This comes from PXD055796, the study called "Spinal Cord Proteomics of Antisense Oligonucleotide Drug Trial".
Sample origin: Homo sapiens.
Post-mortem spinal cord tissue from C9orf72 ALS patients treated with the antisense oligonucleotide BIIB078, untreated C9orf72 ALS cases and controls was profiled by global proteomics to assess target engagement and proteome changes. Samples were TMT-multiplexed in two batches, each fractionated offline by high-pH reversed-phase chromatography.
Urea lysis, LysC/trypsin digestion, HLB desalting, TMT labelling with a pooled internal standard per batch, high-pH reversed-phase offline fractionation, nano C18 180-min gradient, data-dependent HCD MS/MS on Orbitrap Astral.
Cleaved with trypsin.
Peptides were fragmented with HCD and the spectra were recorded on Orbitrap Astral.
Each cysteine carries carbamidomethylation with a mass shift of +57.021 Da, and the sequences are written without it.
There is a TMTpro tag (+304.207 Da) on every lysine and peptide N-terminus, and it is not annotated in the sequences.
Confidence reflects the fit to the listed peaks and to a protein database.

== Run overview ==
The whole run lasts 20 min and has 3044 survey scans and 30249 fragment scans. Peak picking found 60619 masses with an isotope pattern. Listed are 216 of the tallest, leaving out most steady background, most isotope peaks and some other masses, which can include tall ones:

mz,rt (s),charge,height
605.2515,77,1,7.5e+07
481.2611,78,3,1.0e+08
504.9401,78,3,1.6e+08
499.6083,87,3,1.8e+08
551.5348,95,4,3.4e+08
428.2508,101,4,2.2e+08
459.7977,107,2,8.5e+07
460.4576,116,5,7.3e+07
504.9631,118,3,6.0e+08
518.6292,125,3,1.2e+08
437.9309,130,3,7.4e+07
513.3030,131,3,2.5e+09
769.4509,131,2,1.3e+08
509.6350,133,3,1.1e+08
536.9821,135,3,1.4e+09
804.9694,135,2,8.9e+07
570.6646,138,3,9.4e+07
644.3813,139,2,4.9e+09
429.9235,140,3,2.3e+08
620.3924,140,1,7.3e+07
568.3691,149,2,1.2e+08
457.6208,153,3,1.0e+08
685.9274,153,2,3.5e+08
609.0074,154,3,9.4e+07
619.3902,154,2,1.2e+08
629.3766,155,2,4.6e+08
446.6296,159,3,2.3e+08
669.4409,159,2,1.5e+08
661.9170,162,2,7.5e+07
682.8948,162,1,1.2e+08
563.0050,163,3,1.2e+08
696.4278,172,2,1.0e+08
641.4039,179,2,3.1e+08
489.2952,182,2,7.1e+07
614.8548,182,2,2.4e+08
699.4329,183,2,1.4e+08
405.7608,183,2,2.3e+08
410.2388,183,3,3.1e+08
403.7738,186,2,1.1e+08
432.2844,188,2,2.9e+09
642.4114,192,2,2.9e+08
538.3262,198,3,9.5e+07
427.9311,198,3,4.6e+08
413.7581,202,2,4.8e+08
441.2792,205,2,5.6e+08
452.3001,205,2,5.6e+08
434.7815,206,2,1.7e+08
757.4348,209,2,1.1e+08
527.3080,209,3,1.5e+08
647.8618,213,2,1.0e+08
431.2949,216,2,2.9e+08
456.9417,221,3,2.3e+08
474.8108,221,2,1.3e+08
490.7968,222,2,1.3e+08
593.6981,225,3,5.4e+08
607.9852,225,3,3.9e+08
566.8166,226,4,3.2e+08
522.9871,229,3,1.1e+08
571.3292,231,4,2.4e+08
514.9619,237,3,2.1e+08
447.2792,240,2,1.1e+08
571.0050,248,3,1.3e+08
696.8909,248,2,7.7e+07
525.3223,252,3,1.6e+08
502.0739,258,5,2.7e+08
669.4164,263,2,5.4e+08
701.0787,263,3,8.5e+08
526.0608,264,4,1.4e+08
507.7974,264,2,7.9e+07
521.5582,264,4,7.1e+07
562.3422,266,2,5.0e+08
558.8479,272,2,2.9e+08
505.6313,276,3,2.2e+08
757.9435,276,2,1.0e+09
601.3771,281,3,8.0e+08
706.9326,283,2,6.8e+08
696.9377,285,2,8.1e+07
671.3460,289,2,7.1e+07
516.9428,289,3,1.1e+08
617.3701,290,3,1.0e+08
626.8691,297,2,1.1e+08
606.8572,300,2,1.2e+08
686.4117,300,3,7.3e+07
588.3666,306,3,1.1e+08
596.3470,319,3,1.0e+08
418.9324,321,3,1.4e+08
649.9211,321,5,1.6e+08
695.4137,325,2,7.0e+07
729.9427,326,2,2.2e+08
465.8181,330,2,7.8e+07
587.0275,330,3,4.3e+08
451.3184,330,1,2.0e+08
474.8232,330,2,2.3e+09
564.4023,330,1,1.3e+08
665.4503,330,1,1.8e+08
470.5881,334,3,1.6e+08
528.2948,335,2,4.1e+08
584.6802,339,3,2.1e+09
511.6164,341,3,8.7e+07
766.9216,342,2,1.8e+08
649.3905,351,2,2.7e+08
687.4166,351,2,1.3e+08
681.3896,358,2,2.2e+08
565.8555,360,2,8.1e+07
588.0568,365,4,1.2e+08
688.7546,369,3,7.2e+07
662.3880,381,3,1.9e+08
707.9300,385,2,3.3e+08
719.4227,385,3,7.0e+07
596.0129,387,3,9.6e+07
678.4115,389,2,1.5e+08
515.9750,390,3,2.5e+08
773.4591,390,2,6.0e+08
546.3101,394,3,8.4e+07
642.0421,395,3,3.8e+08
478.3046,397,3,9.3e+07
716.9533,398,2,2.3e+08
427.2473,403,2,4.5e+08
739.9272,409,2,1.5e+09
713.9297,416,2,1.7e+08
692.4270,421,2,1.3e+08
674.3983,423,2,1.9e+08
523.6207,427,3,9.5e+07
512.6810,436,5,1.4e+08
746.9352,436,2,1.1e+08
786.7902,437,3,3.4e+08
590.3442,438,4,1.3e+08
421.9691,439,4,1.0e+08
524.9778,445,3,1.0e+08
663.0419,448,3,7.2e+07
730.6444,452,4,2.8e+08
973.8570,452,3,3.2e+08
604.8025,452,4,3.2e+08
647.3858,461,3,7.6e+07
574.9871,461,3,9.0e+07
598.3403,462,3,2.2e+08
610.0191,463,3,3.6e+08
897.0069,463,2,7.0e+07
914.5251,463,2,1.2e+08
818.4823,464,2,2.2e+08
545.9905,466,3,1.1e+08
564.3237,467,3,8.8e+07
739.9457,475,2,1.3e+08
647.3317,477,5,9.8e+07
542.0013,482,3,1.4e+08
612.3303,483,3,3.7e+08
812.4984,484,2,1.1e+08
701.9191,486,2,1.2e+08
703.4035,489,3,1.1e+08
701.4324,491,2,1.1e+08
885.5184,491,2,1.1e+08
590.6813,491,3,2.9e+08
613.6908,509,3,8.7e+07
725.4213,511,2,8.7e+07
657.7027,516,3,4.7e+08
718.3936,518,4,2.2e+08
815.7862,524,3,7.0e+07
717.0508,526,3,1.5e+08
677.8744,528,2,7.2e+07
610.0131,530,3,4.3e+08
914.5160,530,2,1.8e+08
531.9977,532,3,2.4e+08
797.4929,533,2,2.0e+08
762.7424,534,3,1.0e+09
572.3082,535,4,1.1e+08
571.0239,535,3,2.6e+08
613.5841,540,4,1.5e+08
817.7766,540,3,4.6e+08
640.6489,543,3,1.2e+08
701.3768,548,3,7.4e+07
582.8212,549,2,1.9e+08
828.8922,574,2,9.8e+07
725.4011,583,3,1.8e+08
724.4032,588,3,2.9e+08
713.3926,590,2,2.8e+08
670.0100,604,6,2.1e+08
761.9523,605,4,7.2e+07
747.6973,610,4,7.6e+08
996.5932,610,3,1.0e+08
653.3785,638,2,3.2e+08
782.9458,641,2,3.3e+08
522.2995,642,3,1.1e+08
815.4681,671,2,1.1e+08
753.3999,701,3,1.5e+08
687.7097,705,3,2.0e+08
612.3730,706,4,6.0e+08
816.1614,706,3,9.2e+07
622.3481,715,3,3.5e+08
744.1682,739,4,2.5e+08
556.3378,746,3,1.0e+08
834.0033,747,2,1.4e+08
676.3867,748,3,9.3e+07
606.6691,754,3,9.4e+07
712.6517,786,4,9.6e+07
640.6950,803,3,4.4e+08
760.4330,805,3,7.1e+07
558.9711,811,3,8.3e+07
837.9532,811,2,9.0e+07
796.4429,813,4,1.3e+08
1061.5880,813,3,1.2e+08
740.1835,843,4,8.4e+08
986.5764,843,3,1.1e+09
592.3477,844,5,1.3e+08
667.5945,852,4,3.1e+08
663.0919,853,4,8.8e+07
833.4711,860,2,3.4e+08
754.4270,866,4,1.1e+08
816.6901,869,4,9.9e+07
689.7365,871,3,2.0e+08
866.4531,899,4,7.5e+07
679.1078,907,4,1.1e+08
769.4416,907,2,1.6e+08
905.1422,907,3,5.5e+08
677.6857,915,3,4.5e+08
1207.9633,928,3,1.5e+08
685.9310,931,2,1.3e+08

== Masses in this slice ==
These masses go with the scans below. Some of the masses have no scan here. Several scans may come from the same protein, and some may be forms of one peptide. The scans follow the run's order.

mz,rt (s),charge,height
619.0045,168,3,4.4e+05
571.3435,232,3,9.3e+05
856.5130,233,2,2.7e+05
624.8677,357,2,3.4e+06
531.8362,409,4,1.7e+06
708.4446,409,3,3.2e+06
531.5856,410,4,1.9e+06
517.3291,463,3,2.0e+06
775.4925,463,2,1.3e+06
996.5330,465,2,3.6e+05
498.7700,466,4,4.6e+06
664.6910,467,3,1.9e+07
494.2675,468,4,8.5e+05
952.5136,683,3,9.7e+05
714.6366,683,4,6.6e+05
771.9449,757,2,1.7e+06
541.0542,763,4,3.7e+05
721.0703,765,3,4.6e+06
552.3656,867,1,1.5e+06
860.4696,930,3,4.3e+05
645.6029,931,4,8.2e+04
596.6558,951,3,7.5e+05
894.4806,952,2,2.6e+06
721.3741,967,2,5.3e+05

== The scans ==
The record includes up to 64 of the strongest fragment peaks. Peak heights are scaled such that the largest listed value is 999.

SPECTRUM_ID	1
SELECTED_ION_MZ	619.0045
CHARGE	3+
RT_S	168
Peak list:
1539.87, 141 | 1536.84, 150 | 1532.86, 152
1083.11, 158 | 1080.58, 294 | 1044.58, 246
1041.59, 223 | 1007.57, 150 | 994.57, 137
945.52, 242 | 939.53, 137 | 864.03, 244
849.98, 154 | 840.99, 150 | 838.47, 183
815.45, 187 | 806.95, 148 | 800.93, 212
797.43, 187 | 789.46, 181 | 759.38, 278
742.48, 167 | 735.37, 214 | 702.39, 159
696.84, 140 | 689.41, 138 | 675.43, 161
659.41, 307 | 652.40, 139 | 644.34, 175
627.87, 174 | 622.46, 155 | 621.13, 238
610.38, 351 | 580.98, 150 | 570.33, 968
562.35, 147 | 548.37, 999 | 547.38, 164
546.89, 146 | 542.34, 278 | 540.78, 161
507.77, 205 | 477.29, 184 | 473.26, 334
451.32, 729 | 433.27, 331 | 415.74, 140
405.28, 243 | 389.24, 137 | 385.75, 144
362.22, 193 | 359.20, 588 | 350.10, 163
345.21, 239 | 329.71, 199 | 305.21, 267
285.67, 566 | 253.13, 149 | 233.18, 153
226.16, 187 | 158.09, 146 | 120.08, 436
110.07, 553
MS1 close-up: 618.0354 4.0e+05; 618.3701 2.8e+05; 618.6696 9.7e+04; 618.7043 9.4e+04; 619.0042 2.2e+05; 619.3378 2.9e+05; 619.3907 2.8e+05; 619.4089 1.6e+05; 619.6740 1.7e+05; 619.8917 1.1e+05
Plausible peptides: {"QHFLDSM[Oxidation]QPK": "99%"}
Protein: Exonuclease 3'-5' domain-containing protein 2 (EXD2, Q9NVH0)
Peaks accounted for:
548.37: y2
570.33: b2
451.32: y1
359.20: b3^2+
285.67: b2^2+
110.07: imm(H)
120.08: imm(F)
473.26: b5^2+
433.27: b1
659.41: y3-NH3
542.34: a2
305.21: cleaved tag
405.28: a1
945.52: b5
507.77: b6-H2O^2+
226.16: y1^2+
350.10: internal DSM[Oxidation]
415.74: b4^2+
689.41: a3

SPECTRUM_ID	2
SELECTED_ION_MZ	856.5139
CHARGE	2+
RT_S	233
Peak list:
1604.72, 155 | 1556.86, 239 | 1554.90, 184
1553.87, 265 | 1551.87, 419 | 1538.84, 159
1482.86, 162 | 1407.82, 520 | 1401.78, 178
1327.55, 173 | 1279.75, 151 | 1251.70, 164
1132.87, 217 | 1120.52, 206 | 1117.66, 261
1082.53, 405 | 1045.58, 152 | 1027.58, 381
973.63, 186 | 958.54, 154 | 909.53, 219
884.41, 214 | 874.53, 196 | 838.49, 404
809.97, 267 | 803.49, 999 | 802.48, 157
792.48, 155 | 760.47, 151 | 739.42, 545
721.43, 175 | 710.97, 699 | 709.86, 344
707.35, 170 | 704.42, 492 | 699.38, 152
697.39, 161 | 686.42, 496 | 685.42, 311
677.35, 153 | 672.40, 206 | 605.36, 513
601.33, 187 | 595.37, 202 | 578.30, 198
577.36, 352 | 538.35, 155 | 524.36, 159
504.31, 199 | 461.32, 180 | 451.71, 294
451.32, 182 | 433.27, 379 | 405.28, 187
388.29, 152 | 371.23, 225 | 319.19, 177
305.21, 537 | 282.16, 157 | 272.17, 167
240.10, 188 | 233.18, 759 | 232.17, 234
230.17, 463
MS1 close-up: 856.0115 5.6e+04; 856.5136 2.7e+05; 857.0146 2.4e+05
Plausible peptides: {"QATVVAVGSGSK": "99%"}
Protein: 10 kDa heat shock protein, mitochondrial (HSPE1, P61604)
Peaks accounted for:
803.49: b5
739.42: y5
305.21: cleaved tag
605.36: b3
686.42: b4-H2O
704.42: b4
838.49: y6
433.27: b1
577.36: a3
1117.66: b9
371.23: internal ATVV
909.53: y7
595.37: y3
504.31: b2
874.53: b6
405.28: a1
451.32: y1
721.43: y5-H2O
538.35: y2
1279.75: y11

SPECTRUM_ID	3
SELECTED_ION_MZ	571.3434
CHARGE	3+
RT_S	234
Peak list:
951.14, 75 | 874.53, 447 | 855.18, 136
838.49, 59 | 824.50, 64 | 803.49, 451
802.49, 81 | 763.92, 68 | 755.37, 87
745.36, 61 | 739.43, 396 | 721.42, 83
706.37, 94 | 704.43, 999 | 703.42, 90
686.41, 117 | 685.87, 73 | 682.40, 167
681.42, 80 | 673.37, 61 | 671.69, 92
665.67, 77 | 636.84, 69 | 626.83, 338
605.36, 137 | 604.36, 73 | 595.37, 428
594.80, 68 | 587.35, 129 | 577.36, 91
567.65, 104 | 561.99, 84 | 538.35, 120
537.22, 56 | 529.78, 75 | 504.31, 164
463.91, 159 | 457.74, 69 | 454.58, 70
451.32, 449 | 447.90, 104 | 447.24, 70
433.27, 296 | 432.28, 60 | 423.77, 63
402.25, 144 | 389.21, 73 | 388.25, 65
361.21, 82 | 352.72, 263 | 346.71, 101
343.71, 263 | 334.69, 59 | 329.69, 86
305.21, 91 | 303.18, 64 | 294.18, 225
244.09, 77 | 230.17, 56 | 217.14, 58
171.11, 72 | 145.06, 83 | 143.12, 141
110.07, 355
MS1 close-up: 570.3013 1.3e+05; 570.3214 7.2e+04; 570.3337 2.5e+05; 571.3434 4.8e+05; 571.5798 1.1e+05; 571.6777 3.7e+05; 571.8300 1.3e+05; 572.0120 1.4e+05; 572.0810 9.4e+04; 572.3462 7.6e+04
Same neutral mass as scan 2, in a different charge state and at about the same time. The peaks in common include that scan's b4, b5, b6, y1, y2, y3, y5 and y6.
Plausible peptides: {"QATVVAVGSGSK": "99%"}
Protein: 10 kDa heat shock protein, mitochondrial (HSPE1, P61604)
Peaks accounted for:
704.43: b4
803.49: b5
451.32: y1
874.53: b6
595.37: y3
739.43: y5
433.27: b1
682.40: y4
504.31: b2
143.12: internal VA-CO
605.36: b3
587.35: b3-H2O
538.35: y2
686.41: b4-H2O
305.21: cleaved tag
577.36: a3
721.42: y5-H2O
145.06: internal GS
361.21: y5-H2O^2+
171.11: internal VA
838.49: y6

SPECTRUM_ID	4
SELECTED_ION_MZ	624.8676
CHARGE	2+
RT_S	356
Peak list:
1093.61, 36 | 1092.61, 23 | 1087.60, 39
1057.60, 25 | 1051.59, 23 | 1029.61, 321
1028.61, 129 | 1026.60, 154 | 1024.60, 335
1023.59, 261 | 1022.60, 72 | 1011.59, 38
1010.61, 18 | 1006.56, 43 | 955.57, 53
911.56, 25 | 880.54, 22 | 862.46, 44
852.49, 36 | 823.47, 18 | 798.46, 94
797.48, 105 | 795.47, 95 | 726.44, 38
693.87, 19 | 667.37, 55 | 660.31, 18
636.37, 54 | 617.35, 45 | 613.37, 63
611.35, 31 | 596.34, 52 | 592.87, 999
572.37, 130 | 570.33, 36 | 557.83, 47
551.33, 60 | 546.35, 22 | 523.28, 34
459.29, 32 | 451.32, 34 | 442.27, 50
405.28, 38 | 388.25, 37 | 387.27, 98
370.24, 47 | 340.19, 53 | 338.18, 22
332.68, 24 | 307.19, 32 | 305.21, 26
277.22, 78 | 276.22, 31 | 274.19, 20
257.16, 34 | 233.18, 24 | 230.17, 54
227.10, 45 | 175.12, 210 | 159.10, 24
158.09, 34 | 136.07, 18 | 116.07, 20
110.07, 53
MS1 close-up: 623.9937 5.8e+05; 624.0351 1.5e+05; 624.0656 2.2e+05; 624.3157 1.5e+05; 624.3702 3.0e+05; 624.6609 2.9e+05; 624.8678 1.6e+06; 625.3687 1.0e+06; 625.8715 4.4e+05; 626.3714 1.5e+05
Plausible peptides: {"M[Oxidation]ALPELVR": "99%"}
Protein: Ubiquitin carboxyl-terminal hydrolase 5 (USP5, P45974)
Peaks accounted for:
592.87: parent-CH4SO^2+
175.12: y1
572.37: b3-CH4SO
797.48: y7
387.27: y3
798.46: b5-CH4SO
613.37: y5
636.37: b3
596.34: y5-NH3
370.24: y3-NH3
862.46: b5
726.44: y6
158.09: y1-NH3
257.16: y2-NH3
523.28: b2
459.29: b2-CH4SO
305.21: cleaved tag
274.19: y2

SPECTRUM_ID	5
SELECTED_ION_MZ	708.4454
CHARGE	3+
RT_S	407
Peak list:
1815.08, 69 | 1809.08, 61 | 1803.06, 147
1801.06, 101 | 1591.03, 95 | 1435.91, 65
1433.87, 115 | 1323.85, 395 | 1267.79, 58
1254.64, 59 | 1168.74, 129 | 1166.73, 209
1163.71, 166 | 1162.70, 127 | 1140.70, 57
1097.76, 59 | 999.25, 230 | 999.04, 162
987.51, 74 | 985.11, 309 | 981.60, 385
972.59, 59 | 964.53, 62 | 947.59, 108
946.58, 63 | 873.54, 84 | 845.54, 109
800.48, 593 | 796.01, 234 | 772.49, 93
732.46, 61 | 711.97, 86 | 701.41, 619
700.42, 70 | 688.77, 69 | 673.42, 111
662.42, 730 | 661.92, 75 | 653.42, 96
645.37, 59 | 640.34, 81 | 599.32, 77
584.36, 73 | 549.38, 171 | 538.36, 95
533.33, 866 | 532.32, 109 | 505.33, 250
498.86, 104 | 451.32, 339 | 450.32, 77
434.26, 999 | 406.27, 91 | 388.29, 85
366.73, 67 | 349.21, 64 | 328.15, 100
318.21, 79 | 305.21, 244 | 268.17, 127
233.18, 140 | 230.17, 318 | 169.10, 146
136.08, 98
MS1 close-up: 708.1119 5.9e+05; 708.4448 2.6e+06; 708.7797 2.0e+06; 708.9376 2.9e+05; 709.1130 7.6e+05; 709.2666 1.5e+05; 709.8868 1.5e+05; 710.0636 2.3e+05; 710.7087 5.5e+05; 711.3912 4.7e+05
Plausible peptides: {"EVPAVPETLKK": "99%"}
Protein: Large ribosomal subunit protein uL30 (RPL7, P18124)
Peaks accounted for:
434.26: b1
533.33: b2
662.42: y6^2+
701.41: b4
800.48: b5
1323.85: y6
451.32: y1
505.33: a2
305.21: cleaved tag
796.01: y9^2+
549.38: y4^2+
169.10: internal PA
268.17: internal VPA
673.42: a4
845.54: y10^2+
498.86: y3^2+
328.15: internal PET
653.42: y6-H2O^2+
1591.03: y9
772.49: a5
406.27: a1
711.97: y7^2+
873.54: internal PETLK
1097.76: y4

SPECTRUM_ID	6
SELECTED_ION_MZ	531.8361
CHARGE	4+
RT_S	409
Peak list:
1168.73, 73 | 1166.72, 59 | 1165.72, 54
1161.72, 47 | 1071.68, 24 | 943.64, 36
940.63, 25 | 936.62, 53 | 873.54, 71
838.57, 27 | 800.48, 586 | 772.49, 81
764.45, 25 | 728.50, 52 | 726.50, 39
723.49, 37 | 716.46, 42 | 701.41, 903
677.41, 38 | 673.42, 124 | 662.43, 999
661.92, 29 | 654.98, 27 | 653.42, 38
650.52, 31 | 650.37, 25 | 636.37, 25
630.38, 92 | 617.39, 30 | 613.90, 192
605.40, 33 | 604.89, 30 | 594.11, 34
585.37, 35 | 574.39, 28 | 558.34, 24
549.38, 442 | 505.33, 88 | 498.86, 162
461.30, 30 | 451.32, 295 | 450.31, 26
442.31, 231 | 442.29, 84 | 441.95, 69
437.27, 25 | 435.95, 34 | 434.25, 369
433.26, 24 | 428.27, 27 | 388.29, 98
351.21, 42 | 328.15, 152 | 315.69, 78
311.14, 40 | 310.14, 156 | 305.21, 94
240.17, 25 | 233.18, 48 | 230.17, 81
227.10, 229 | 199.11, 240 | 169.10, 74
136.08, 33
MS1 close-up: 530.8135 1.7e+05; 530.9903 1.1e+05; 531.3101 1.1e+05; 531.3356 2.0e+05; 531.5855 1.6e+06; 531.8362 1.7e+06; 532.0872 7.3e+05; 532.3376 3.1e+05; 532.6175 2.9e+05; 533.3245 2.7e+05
Plausible peptides: {"EVPAVPETLKK via the M+1 peak": "99%"}
Protein: Large ribosomal subunit protein uL30 (RPL7, P18124)
Peaks accounted for:
662.43: y6^2+
701.41: b4
800.48: b5
549.38: y4^2+
434.25: b1
451.32: y1
199.11: internal PE-CO
442.31: y2^2+
227.10: internal PE
613.90: y5^2+
498.86: y3^2+
310.14: internal PET-H2O
328.15: internal PET
673.42: a4
305.21: cleaved tag
630.38: b3
505.33: a2
442.29: y6^3+ 13C
772.49: a5
169.10: internal PA
873.54: internal PETLK
441.95: y6^3+
653.42: y6-H2O^2+
605.40: y5-H2O^2+ 13C
604.89: y5-H2O^2+

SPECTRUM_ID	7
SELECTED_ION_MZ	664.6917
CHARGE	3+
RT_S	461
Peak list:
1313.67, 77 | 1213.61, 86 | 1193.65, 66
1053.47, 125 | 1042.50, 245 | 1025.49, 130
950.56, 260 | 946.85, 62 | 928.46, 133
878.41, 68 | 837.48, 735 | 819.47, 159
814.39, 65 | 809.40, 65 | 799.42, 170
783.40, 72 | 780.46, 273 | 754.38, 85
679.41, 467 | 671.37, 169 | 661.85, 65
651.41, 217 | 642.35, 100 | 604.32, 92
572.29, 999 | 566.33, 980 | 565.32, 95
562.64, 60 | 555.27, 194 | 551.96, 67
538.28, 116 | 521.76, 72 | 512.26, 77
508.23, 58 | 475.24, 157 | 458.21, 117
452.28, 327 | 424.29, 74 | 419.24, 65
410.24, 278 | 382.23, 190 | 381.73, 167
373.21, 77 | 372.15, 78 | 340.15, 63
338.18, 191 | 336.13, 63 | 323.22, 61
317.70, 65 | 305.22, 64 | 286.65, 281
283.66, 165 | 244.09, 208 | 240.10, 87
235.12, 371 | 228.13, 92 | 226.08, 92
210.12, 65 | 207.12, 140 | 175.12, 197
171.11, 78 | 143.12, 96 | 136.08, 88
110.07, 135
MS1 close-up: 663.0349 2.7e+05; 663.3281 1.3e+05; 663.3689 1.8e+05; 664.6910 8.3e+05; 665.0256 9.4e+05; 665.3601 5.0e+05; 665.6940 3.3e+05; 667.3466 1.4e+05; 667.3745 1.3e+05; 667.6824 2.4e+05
Plausible peptides: {"FNLTGLNEQVPHYR": "99%"}
Protein: Casein kinase II subunit beta (CSNK2B, P67870)
Peaks accounted for:
572.29: y4
566.33: b2
837.48: b5
679.41: b3
235.12: internal PH
452.28: b1
286.65: y4^2+
780.46: b4
950.56: b6
1042.50: y8
651.41: a3
244.09: internal NE
175.12: y1
555.27: y4-NH3
338.18: y2
799.42: y6
671.37: y5
819.47: b5-H2O
475.24: y3
207.12: internal PH-CO
110.07: imm(H)
928.46: y7
1025.49: y8-NH3
458.21: y3-NH3
143.12: internal GL-CO
226.08: internal NE-H2O
228.13: internal NL
136.08: imm(Y)
171.11: internal GL
372.15: internal NEQ
1313.67: y11
424.29: a1
521.76: y8^2+
1193.65: b8
305.22: cleaved tag

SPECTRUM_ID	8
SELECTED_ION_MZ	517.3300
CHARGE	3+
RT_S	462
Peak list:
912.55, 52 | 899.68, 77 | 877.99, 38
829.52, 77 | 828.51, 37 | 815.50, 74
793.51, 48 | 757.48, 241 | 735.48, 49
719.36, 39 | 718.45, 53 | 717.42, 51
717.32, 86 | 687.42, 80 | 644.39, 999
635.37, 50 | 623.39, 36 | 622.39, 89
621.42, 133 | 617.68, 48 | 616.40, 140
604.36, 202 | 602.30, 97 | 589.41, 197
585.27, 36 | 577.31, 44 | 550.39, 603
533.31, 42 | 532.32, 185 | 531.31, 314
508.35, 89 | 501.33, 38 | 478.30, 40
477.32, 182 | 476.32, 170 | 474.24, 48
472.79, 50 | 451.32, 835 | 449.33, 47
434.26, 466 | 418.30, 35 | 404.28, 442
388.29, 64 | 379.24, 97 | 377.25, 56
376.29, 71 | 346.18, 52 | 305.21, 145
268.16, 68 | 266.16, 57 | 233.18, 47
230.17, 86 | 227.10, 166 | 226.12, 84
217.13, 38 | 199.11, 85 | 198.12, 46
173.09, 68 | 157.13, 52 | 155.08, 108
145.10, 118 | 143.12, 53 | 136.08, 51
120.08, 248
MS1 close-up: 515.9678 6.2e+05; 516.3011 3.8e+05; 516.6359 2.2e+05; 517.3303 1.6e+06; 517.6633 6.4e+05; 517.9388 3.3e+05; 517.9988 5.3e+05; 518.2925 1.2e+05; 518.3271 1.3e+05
Plausible peptides: {"EPLIATAVK": "99%"}
Protein: Peroxisomal membrane protein PEX14 (PEX14, O75381)
Peaks accounted for:
644.39: b3
451.32: y1
550.39: y2
434.26: b1
531.31: b2
757.48: b4
305.21: cleaved tag
616.40: a3
621.42: y3
145.10: internal AT-CO
155.08: internal AT-H2O
173.09: internal AT
793.51: y5
501.33: y7-H2O^2+
828.51: b5

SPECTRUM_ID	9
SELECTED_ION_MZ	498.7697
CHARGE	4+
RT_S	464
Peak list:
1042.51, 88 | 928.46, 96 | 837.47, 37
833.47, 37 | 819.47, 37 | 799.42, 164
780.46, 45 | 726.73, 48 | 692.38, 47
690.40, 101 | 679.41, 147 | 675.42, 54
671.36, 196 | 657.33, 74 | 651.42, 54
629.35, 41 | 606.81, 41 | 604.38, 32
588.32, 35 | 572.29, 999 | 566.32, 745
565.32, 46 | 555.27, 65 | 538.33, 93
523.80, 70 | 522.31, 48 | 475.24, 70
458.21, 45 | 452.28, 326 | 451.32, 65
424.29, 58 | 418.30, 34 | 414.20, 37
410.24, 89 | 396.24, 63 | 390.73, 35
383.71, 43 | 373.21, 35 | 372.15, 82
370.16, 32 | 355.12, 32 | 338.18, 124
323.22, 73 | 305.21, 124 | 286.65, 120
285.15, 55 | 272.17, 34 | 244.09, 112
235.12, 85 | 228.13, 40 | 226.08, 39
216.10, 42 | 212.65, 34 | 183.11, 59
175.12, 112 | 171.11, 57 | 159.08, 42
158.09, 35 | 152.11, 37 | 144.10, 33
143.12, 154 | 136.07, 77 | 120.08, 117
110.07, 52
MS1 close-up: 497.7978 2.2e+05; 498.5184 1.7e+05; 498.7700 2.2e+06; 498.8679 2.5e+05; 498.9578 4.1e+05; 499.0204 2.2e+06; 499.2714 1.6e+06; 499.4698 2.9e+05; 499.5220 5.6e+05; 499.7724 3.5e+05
The same neutral mass as scan 7, in a different charge state and at about the same time. Shared peaks include that scan's y2, y3, y4, y4^2+, y5, y6, y7 and y8.
Plausible peptides: {"FNLTGLNEQVPHYR": "99%"}
Protein: Casein kinase II subunit beta (CSNK2B, P67870)
Peaks accounted for:
572.29: y4
566.32: b2
452.28: b1
671.36: y5
799.42: y6
143.12: internal GL-CO
679.41: b3
338.18: y2
305.21: cleaved tag
286.65: y4^2+
120.08: imm(F)
175.12: y1
244.09: internal NE
928.46: y7
538.33: a2
1042.51: y8
235.12: internal PH
372.15: internal NEQ
136.07: imm(Y)
657.33: y11^2+
475.24: y3
555.27: y4-NH3
424.29: a1
171.11: internal GL
285.15: internal GLN
651.42: a3
110.07: imm(H)
458.21: y3-NH3
780.46: b4
216.10: internal NE-CO
159.08: internal TG
606.81: y10^2+
228.13: internal NL
226.08: internal NE-H2O
414.20: internal GLNE
837.47: b5
819.47: b5-H2O
158.09: y1-NH3

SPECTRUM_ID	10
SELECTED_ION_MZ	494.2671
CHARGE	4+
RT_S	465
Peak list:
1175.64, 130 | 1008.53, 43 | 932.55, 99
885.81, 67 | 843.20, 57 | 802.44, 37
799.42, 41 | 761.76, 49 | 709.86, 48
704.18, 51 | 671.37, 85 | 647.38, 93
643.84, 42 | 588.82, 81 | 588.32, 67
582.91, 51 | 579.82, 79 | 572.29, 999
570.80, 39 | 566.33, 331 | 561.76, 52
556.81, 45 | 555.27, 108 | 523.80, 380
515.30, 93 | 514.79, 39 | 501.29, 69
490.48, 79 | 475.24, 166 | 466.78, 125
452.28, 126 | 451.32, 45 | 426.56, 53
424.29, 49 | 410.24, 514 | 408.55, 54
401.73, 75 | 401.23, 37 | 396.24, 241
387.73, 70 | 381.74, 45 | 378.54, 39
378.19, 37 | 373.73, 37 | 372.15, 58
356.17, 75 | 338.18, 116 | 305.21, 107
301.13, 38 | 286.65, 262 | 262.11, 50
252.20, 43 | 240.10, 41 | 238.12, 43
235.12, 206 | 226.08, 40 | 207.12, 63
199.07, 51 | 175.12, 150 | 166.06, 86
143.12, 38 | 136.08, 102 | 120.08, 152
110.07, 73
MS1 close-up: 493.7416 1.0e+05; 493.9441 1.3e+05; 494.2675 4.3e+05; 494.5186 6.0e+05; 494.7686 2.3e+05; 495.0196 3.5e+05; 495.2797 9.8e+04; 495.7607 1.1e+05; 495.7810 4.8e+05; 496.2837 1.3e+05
Relative to scan 9, this peptide measures about 18.01 Da lighter. The peaks in common include that scan's b2, y1, y2, y3, y4, y4^2+, y5 and y6.
Plausible peptides: {"FNLT[Dehydrated]GLNEQVPHYR": "85%"}
Protein: Casein kinase II subunit beta (CSNK2B, P67870)
Peaks accounted for:
572.29: y4
566.33: b2
286.65: y4^2+
235.12: internal PH
475.24: y3
120.08: imm(F)
175.12: y1
1175.64: b8
452.28: b1
338.18: y2
555.27: y4-NH3
305.21: cleaved tag
136.08: imm(Y)
932.55: b6
671.37: y5
110.07: imm(H)
207.12: internal PH-CO
372.15: internal NEQ
424.29: a1
238.12: y3^2+
799.42: y6
301.13: internal HY
802.44: b5-NH3

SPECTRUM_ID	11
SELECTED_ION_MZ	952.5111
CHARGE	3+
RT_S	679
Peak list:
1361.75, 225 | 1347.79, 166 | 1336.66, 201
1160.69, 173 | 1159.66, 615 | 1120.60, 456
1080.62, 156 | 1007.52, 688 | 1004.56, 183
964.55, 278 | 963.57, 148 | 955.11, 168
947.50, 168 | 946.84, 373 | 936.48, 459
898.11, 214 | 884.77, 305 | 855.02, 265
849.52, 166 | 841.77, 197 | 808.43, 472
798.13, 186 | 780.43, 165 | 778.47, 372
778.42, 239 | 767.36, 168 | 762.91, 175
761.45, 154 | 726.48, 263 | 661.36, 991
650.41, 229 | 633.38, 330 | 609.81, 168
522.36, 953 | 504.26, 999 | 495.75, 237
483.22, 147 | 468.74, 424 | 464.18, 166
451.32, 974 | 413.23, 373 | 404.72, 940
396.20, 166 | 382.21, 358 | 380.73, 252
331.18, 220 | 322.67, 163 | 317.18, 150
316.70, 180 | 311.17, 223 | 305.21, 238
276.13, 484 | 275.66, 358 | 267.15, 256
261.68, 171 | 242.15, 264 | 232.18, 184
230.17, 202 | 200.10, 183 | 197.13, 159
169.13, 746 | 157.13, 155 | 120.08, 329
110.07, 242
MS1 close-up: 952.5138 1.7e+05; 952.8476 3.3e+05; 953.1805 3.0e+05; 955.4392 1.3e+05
Plausible peptides: {"NNQFQALLQYGDPVNAQQAK": "99%"}
Protein: Polypyrimidine tract-binding protein 2 (PTBP2, Q9UKA9)
Peaks accounted for:
661.36: b3
451.32: y1
522.36: y2
1007.52: b6
1159.66: y8
808.43: b4
936.48: b5
1120.60: b7
946.84: parent-NH3^3+
778.47: y4
382.21: internal PVNA
633.38: y3-NH3
120.08: imm(F)
305.21: cleaved tag
650.41: y3
1361.75: b9
311.17: internal PVN
261.68: y2^2+
849.52: y5
464.18: internal QYGD
780.43: a4
761.45: y4-NH3
963.57: y6

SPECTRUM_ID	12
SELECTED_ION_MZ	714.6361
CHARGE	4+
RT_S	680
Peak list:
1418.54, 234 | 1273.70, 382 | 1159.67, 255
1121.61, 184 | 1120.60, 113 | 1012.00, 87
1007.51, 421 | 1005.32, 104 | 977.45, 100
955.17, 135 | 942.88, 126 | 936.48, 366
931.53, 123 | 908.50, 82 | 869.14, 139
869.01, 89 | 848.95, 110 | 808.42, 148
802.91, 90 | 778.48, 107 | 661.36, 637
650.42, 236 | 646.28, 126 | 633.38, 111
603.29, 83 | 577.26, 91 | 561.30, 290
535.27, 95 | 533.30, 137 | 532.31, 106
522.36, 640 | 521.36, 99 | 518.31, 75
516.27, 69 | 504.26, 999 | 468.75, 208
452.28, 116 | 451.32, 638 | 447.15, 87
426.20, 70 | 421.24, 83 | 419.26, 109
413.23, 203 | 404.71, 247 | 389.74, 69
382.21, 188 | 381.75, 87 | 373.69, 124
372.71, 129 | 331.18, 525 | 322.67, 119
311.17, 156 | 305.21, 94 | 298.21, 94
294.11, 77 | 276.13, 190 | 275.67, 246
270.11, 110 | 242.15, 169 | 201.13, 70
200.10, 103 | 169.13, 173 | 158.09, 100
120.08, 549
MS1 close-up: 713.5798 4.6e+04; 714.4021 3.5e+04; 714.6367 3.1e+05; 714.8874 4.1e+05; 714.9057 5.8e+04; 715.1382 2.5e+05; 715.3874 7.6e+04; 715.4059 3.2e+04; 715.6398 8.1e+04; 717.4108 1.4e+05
The same neutral mass as scan 11, in a different charge state and at about the same time. Recurring here: that scan's b5, b6, b7, y1, y2, y3, y4 and y8.
Plausible peptides: {"NNQFQALLQYGDPVNAQQAK": "99%"}
Protein: Polypyrimidine tract-binding protein 2 (PTBP2, Q9UKA9)
Peaks accounted for:
522.36: y2
451.32: y1
661.36: b3
120.08: imm(F)
1007.51: b6
936.48: b5
1159.67: y8
650.42: y3
382.21: internal PVNA
311.17: internal PVN
808.42: b4
533.30: b2
1120.60: b7
633.38: y3-NH3
270.11: internal GDP
419.26: b1
778.48: y4
305.21: cleaved tag
298.21: internal ALL
802.91: y12-H2O^2+
426.20: internal DPVN
389.74: y4^2+
516.27: b2-NH3

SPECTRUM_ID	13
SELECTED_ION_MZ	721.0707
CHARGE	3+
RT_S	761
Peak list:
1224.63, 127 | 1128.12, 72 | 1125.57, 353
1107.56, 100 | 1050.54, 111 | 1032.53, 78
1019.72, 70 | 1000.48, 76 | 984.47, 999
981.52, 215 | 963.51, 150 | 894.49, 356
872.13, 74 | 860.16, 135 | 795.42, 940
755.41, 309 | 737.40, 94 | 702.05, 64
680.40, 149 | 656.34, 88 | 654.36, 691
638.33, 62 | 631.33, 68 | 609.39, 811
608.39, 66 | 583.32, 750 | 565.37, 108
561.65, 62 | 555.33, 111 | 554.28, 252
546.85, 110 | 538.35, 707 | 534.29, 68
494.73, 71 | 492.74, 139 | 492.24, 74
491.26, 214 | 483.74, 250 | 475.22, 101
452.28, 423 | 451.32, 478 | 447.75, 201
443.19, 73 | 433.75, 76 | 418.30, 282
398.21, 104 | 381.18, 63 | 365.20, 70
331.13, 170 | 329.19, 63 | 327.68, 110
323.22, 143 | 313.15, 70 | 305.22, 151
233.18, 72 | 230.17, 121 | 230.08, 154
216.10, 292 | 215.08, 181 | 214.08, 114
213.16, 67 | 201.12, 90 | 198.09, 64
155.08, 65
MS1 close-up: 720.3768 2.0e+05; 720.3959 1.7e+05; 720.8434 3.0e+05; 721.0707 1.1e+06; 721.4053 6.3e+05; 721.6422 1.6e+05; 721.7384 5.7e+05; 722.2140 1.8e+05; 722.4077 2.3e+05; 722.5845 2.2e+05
Plausible peptides: {"IFDDVSSGVSQLASK": "99%"}
Protein: ADP-ribosylation factor GTPase-activating protein 1 (ARFGAP1, Q8N6T3)
Peaks accounted for:
795.42: b4
609.39: y3
538.35: y2
451.32: y1
894.49: b5
1125.57: b8
418.30: b1
981.52: b6
305.22: cleaved tag
963.51: b6-H2O
680.40: b3
1224.63: b9
1050.54: b7-H2O
565.37: b2
1107.56: b8-H2O

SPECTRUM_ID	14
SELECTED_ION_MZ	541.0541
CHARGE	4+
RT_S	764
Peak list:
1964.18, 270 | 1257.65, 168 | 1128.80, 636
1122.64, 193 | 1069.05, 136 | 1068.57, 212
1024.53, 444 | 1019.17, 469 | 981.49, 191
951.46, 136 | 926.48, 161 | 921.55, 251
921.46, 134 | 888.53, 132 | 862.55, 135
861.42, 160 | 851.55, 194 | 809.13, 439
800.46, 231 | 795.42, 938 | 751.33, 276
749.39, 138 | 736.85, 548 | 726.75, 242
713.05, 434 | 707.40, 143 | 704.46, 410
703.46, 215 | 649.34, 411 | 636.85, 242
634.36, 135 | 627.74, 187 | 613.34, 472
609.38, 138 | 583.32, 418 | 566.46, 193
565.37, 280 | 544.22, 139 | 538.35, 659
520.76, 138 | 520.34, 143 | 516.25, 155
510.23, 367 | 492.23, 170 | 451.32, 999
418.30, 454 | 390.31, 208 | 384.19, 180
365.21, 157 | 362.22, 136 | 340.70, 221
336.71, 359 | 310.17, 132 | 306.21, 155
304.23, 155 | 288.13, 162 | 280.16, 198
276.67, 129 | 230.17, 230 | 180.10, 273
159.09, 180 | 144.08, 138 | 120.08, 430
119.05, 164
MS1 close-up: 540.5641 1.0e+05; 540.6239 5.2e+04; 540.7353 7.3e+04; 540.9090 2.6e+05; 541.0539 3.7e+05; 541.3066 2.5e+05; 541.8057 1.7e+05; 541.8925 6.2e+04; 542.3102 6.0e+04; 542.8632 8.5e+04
Same neutral mass as scan 13, at another charge and at about the same time. Shared peaks include that scan's b1, b2, b4, y1, y2 and y3.
Plausible peptides: {"IFDDVSSGVSQLASK": "99%"}
Protein: ADP-ribosylation factor GTPase-activating protein 1 (ARFGAP1, Q8N6T3)
Peaks accounted for:
451.32: y1
795.42: b4
538.35: y2
418.30: b1
120.08: imm(F)
704.46: y4-H2O
565.37: b2
390.31: a1
520.34: y2-H2O
609.38: y3
634.36: y10^2+

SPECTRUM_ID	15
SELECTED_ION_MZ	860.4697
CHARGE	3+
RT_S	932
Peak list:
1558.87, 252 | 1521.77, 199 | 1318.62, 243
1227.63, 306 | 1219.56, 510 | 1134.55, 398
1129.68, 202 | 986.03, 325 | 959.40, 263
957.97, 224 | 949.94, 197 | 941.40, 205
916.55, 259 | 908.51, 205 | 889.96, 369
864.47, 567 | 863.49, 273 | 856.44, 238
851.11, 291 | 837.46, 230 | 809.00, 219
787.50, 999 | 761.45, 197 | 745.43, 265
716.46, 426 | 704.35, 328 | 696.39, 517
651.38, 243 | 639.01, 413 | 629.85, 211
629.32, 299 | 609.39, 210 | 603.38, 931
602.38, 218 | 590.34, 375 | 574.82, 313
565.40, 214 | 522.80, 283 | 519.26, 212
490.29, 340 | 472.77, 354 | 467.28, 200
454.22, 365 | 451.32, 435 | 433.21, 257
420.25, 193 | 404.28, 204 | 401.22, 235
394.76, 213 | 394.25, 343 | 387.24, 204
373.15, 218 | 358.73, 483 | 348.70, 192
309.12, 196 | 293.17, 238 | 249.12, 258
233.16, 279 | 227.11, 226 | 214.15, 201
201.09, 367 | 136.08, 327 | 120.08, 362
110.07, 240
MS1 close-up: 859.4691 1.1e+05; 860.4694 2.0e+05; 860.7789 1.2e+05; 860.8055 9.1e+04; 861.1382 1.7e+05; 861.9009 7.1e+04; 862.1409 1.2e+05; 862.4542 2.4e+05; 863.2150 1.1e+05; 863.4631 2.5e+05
Plausible peptides: {"GQLLAEQLGFDFFEASAK": "90%"}
Protein: Ras-related protein Rab-3B (RAB3B, P20337)
Peaks accounted for:
787.50: b5
603.38: b3
451.32: y1
716.46: b4
120.08: imm(F)
490.29: b2
916.55: b6
433.21: internal LGFD
609.39: y3

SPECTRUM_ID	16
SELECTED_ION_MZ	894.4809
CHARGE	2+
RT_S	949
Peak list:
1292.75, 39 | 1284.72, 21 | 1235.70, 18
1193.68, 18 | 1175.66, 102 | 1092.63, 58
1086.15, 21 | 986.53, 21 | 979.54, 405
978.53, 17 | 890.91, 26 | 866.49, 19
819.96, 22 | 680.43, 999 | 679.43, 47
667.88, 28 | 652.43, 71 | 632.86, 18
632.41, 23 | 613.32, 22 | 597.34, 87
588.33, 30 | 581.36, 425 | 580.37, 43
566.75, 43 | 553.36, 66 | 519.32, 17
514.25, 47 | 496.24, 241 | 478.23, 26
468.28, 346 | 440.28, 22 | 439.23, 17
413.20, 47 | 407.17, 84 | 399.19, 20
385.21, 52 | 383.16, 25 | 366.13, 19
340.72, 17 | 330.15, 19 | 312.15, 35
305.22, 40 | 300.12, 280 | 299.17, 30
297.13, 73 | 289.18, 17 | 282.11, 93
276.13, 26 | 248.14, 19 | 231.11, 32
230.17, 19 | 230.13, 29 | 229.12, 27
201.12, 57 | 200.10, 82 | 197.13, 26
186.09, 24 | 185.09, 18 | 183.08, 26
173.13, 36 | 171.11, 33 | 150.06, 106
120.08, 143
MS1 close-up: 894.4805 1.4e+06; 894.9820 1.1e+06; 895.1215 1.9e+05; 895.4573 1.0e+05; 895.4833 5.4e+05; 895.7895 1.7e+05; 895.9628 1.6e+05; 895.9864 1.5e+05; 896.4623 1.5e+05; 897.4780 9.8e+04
Plausible peptides: {"YLVPSDITVAQFM": "99%"}
Protein: Gamma-aminobutyric acid receptor-associated protein-like 2 (GABARAPL2, P60520)
Peaks accounted for:
680.43: b3
581.36: b2
979.54: b6
468.28: b1
300.12: internal PSD
120.08: imm(F)
150.06: y1
1175.66: b8-H2O
282.11: internal PSD-H2O
407.17: y3-H2O
200.10: internal AQ
297.13: y2
652.43: a3
553.36: a2
1092.63: b7
201.12: internal TV
514.25: internal PSDIT
413.20: internal PSDI
305.22: cleaved tag
1292.75: b9
173.13: internal TV-CO
171.11: internal VA
299.17: internal VAQ
229.12: internal DI
197.13: internal VP
276.13: internal QF
613.32: internal PSDITV
440.28: a1
399.19: internal VPSD
248.14: internal QF-CO
185.09: internal PS
1193.68: b8

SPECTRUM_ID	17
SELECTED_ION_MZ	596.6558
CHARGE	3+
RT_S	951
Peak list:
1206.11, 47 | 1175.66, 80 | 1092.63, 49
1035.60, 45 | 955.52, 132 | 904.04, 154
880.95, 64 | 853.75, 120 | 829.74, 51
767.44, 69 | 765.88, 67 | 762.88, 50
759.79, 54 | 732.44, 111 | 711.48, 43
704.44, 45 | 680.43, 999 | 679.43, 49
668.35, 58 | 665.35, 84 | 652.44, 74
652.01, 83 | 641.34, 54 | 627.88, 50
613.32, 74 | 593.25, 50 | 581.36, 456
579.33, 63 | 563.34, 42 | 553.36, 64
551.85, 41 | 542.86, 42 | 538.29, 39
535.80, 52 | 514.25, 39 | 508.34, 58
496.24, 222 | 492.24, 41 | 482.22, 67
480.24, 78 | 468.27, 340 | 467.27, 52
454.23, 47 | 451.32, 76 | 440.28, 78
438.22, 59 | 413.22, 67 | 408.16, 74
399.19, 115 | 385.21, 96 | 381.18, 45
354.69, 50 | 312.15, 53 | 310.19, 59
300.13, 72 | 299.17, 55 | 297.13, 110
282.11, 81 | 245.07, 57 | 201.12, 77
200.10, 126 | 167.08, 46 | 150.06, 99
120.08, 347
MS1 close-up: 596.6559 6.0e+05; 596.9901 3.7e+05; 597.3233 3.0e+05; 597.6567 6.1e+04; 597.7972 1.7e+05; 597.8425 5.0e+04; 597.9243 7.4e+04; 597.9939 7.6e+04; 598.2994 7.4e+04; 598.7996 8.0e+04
The same neutral mass as scan 16, at another charge and at about the same time. Shared peaks include scan 16's b1, b2, b3, b7, y1 and y2.
Plausible peptides: {"YLVPSDITVAQFM": "99%"}
Protein: Gamma-aminobutyric acid receptor-associated protein-like 2 (GABARAPL2, P60520)
Peaks accounted for:
680.43: b3
581.36: b2
120.08: imm(F)
468.27: b1
200.10: internal AQ
399.19: internal VPSD
297.13: y2
150.06: y1
1175.66: b8-H2O
440.28: a1
201.12: internal TV
408.16: y3-NH3
652.44: a3
613.32: internal PSDITV
553.36: a2
299.17: internal VAQ
1092.63: b7
514.25: internal PSDIT

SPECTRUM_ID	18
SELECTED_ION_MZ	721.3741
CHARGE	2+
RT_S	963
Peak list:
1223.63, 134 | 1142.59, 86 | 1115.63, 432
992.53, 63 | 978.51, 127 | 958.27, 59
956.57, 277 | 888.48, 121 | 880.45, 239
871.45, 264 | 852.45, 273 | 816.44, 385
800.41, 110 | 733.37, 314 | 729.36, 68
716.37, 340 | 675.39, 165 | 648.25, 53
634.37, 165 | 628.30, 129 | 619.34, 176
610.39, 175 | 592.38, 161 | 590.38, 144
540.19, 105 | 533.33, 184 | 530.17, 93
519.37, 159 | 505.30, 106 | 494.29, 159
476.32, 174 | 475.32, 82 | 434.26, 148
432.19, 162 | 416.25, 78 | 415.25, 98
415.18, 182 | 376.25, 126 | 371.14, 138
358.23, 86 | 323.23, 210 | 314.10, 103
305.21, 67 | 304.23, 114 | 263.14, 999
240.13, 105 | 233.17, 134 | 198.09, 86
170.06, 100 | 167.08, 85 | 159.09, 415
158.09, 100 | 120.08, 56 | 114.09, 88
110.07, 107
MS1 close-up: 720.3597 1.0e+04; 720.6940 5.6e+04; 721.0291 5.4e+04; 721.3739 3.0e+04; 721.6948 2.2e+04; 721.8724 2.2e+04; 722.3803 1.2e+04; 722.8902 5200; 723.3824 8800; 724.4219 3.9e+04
Plausible peptides: {"EANNFLWPF": "99%"}
Protein: Large ribosomal subunit protein uL30 (RPL7, P18124)
Peaks accounted for:
263.14: y2
159.09: imm(W)
733.37: b4
852.45: a5
880.45: b5
619.34: b3
434.26: b1
505.30: b2
305.21: cleaved tag
120.08: imm(F)

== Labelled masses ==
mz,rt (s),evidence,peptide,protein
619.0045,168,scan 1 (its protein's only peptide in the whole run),QHFLDSM[Oxidation]QPK,EXD2 (rests on one peptide)
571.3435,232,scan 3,QATVVAVGSGSK,HSPE1
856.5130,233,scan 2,QATVVAVGSGSK,HSPE1
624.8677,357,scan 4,M[Oxidation]ALPELVR,USP5
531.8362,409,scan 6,EVPAVPETLKK via the M+1 peak,RPL7
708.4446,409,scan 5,EVPAVPETLKK,RPL7
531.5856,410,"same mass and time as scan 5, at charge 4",EVPAVPETLKK,RPL7
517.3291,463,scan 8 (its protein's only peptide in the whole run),EPLIATAVK,PEX14 (rests on one peptide)
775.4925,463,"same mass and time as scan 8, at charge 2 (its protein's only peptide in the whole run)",EPLIATAVK,PEX14 (rests on one peptide)
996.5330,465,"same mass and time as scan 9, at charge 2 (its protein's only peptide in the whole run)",FNLTGLNEQVPHYR,CSNK2B (rests on one peptide)
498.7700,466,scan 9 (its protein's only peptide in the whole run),FNLTGLNEQVPHYR,CSNK2B (rests on one peptide)
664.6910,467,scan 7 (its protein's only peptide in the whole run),FNLTGLNEQVPHYR,CSNK2B (rests on one peptide)
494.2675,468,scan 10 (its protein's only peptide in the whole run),FNLT[Dehydrated]GLNEQVPHYR,CSNK2B (rests on one peptide)
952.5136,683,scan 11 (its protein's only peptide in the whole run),NNQFQALLQYGDPVNAQQAK,PTBP2 (rests on one peptide)
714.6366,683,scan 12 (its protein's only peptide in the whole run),NNQFQALLQYGDPVNAQQAK,PTBP2 (rests on one peptide)
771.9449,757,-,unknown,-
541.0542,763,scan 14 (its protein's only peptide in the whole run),IFDDVSSGVSQLASK,ARFGAP1 (rests on one peptide)
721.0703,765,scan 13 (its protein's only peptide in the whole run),IFDDVSSGVSQLASK,ARFGAP1 (rests on one peptide)
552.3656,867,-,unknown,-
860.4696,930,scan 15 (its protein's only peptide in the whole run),GQLLAEQLGFDFFEASAK,RAB3B (rests on one peptide)
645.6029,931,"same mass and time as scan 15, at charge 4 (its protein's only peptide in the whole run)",GQLLAEQLGFDFFEASAK,RAB3B (rests on one peptide)
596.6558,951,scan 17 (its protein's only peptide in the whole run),YLVPSDITVAQFM,GABARAPL2 (rests on one peptide)
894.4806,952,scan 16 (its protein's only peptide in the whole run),YLVPSDITVAQFM,GABARAPL2 (rests on one peptide)
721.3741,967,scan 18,EANNFLWPF,RPL7

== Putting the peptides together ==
- Scans 5, 6 and 18: 2 peptides of Large ribosomal subunit protein uL30 (RPL7, P18124). These scans cover residues 10-20 and 203-211 of its 248 residues.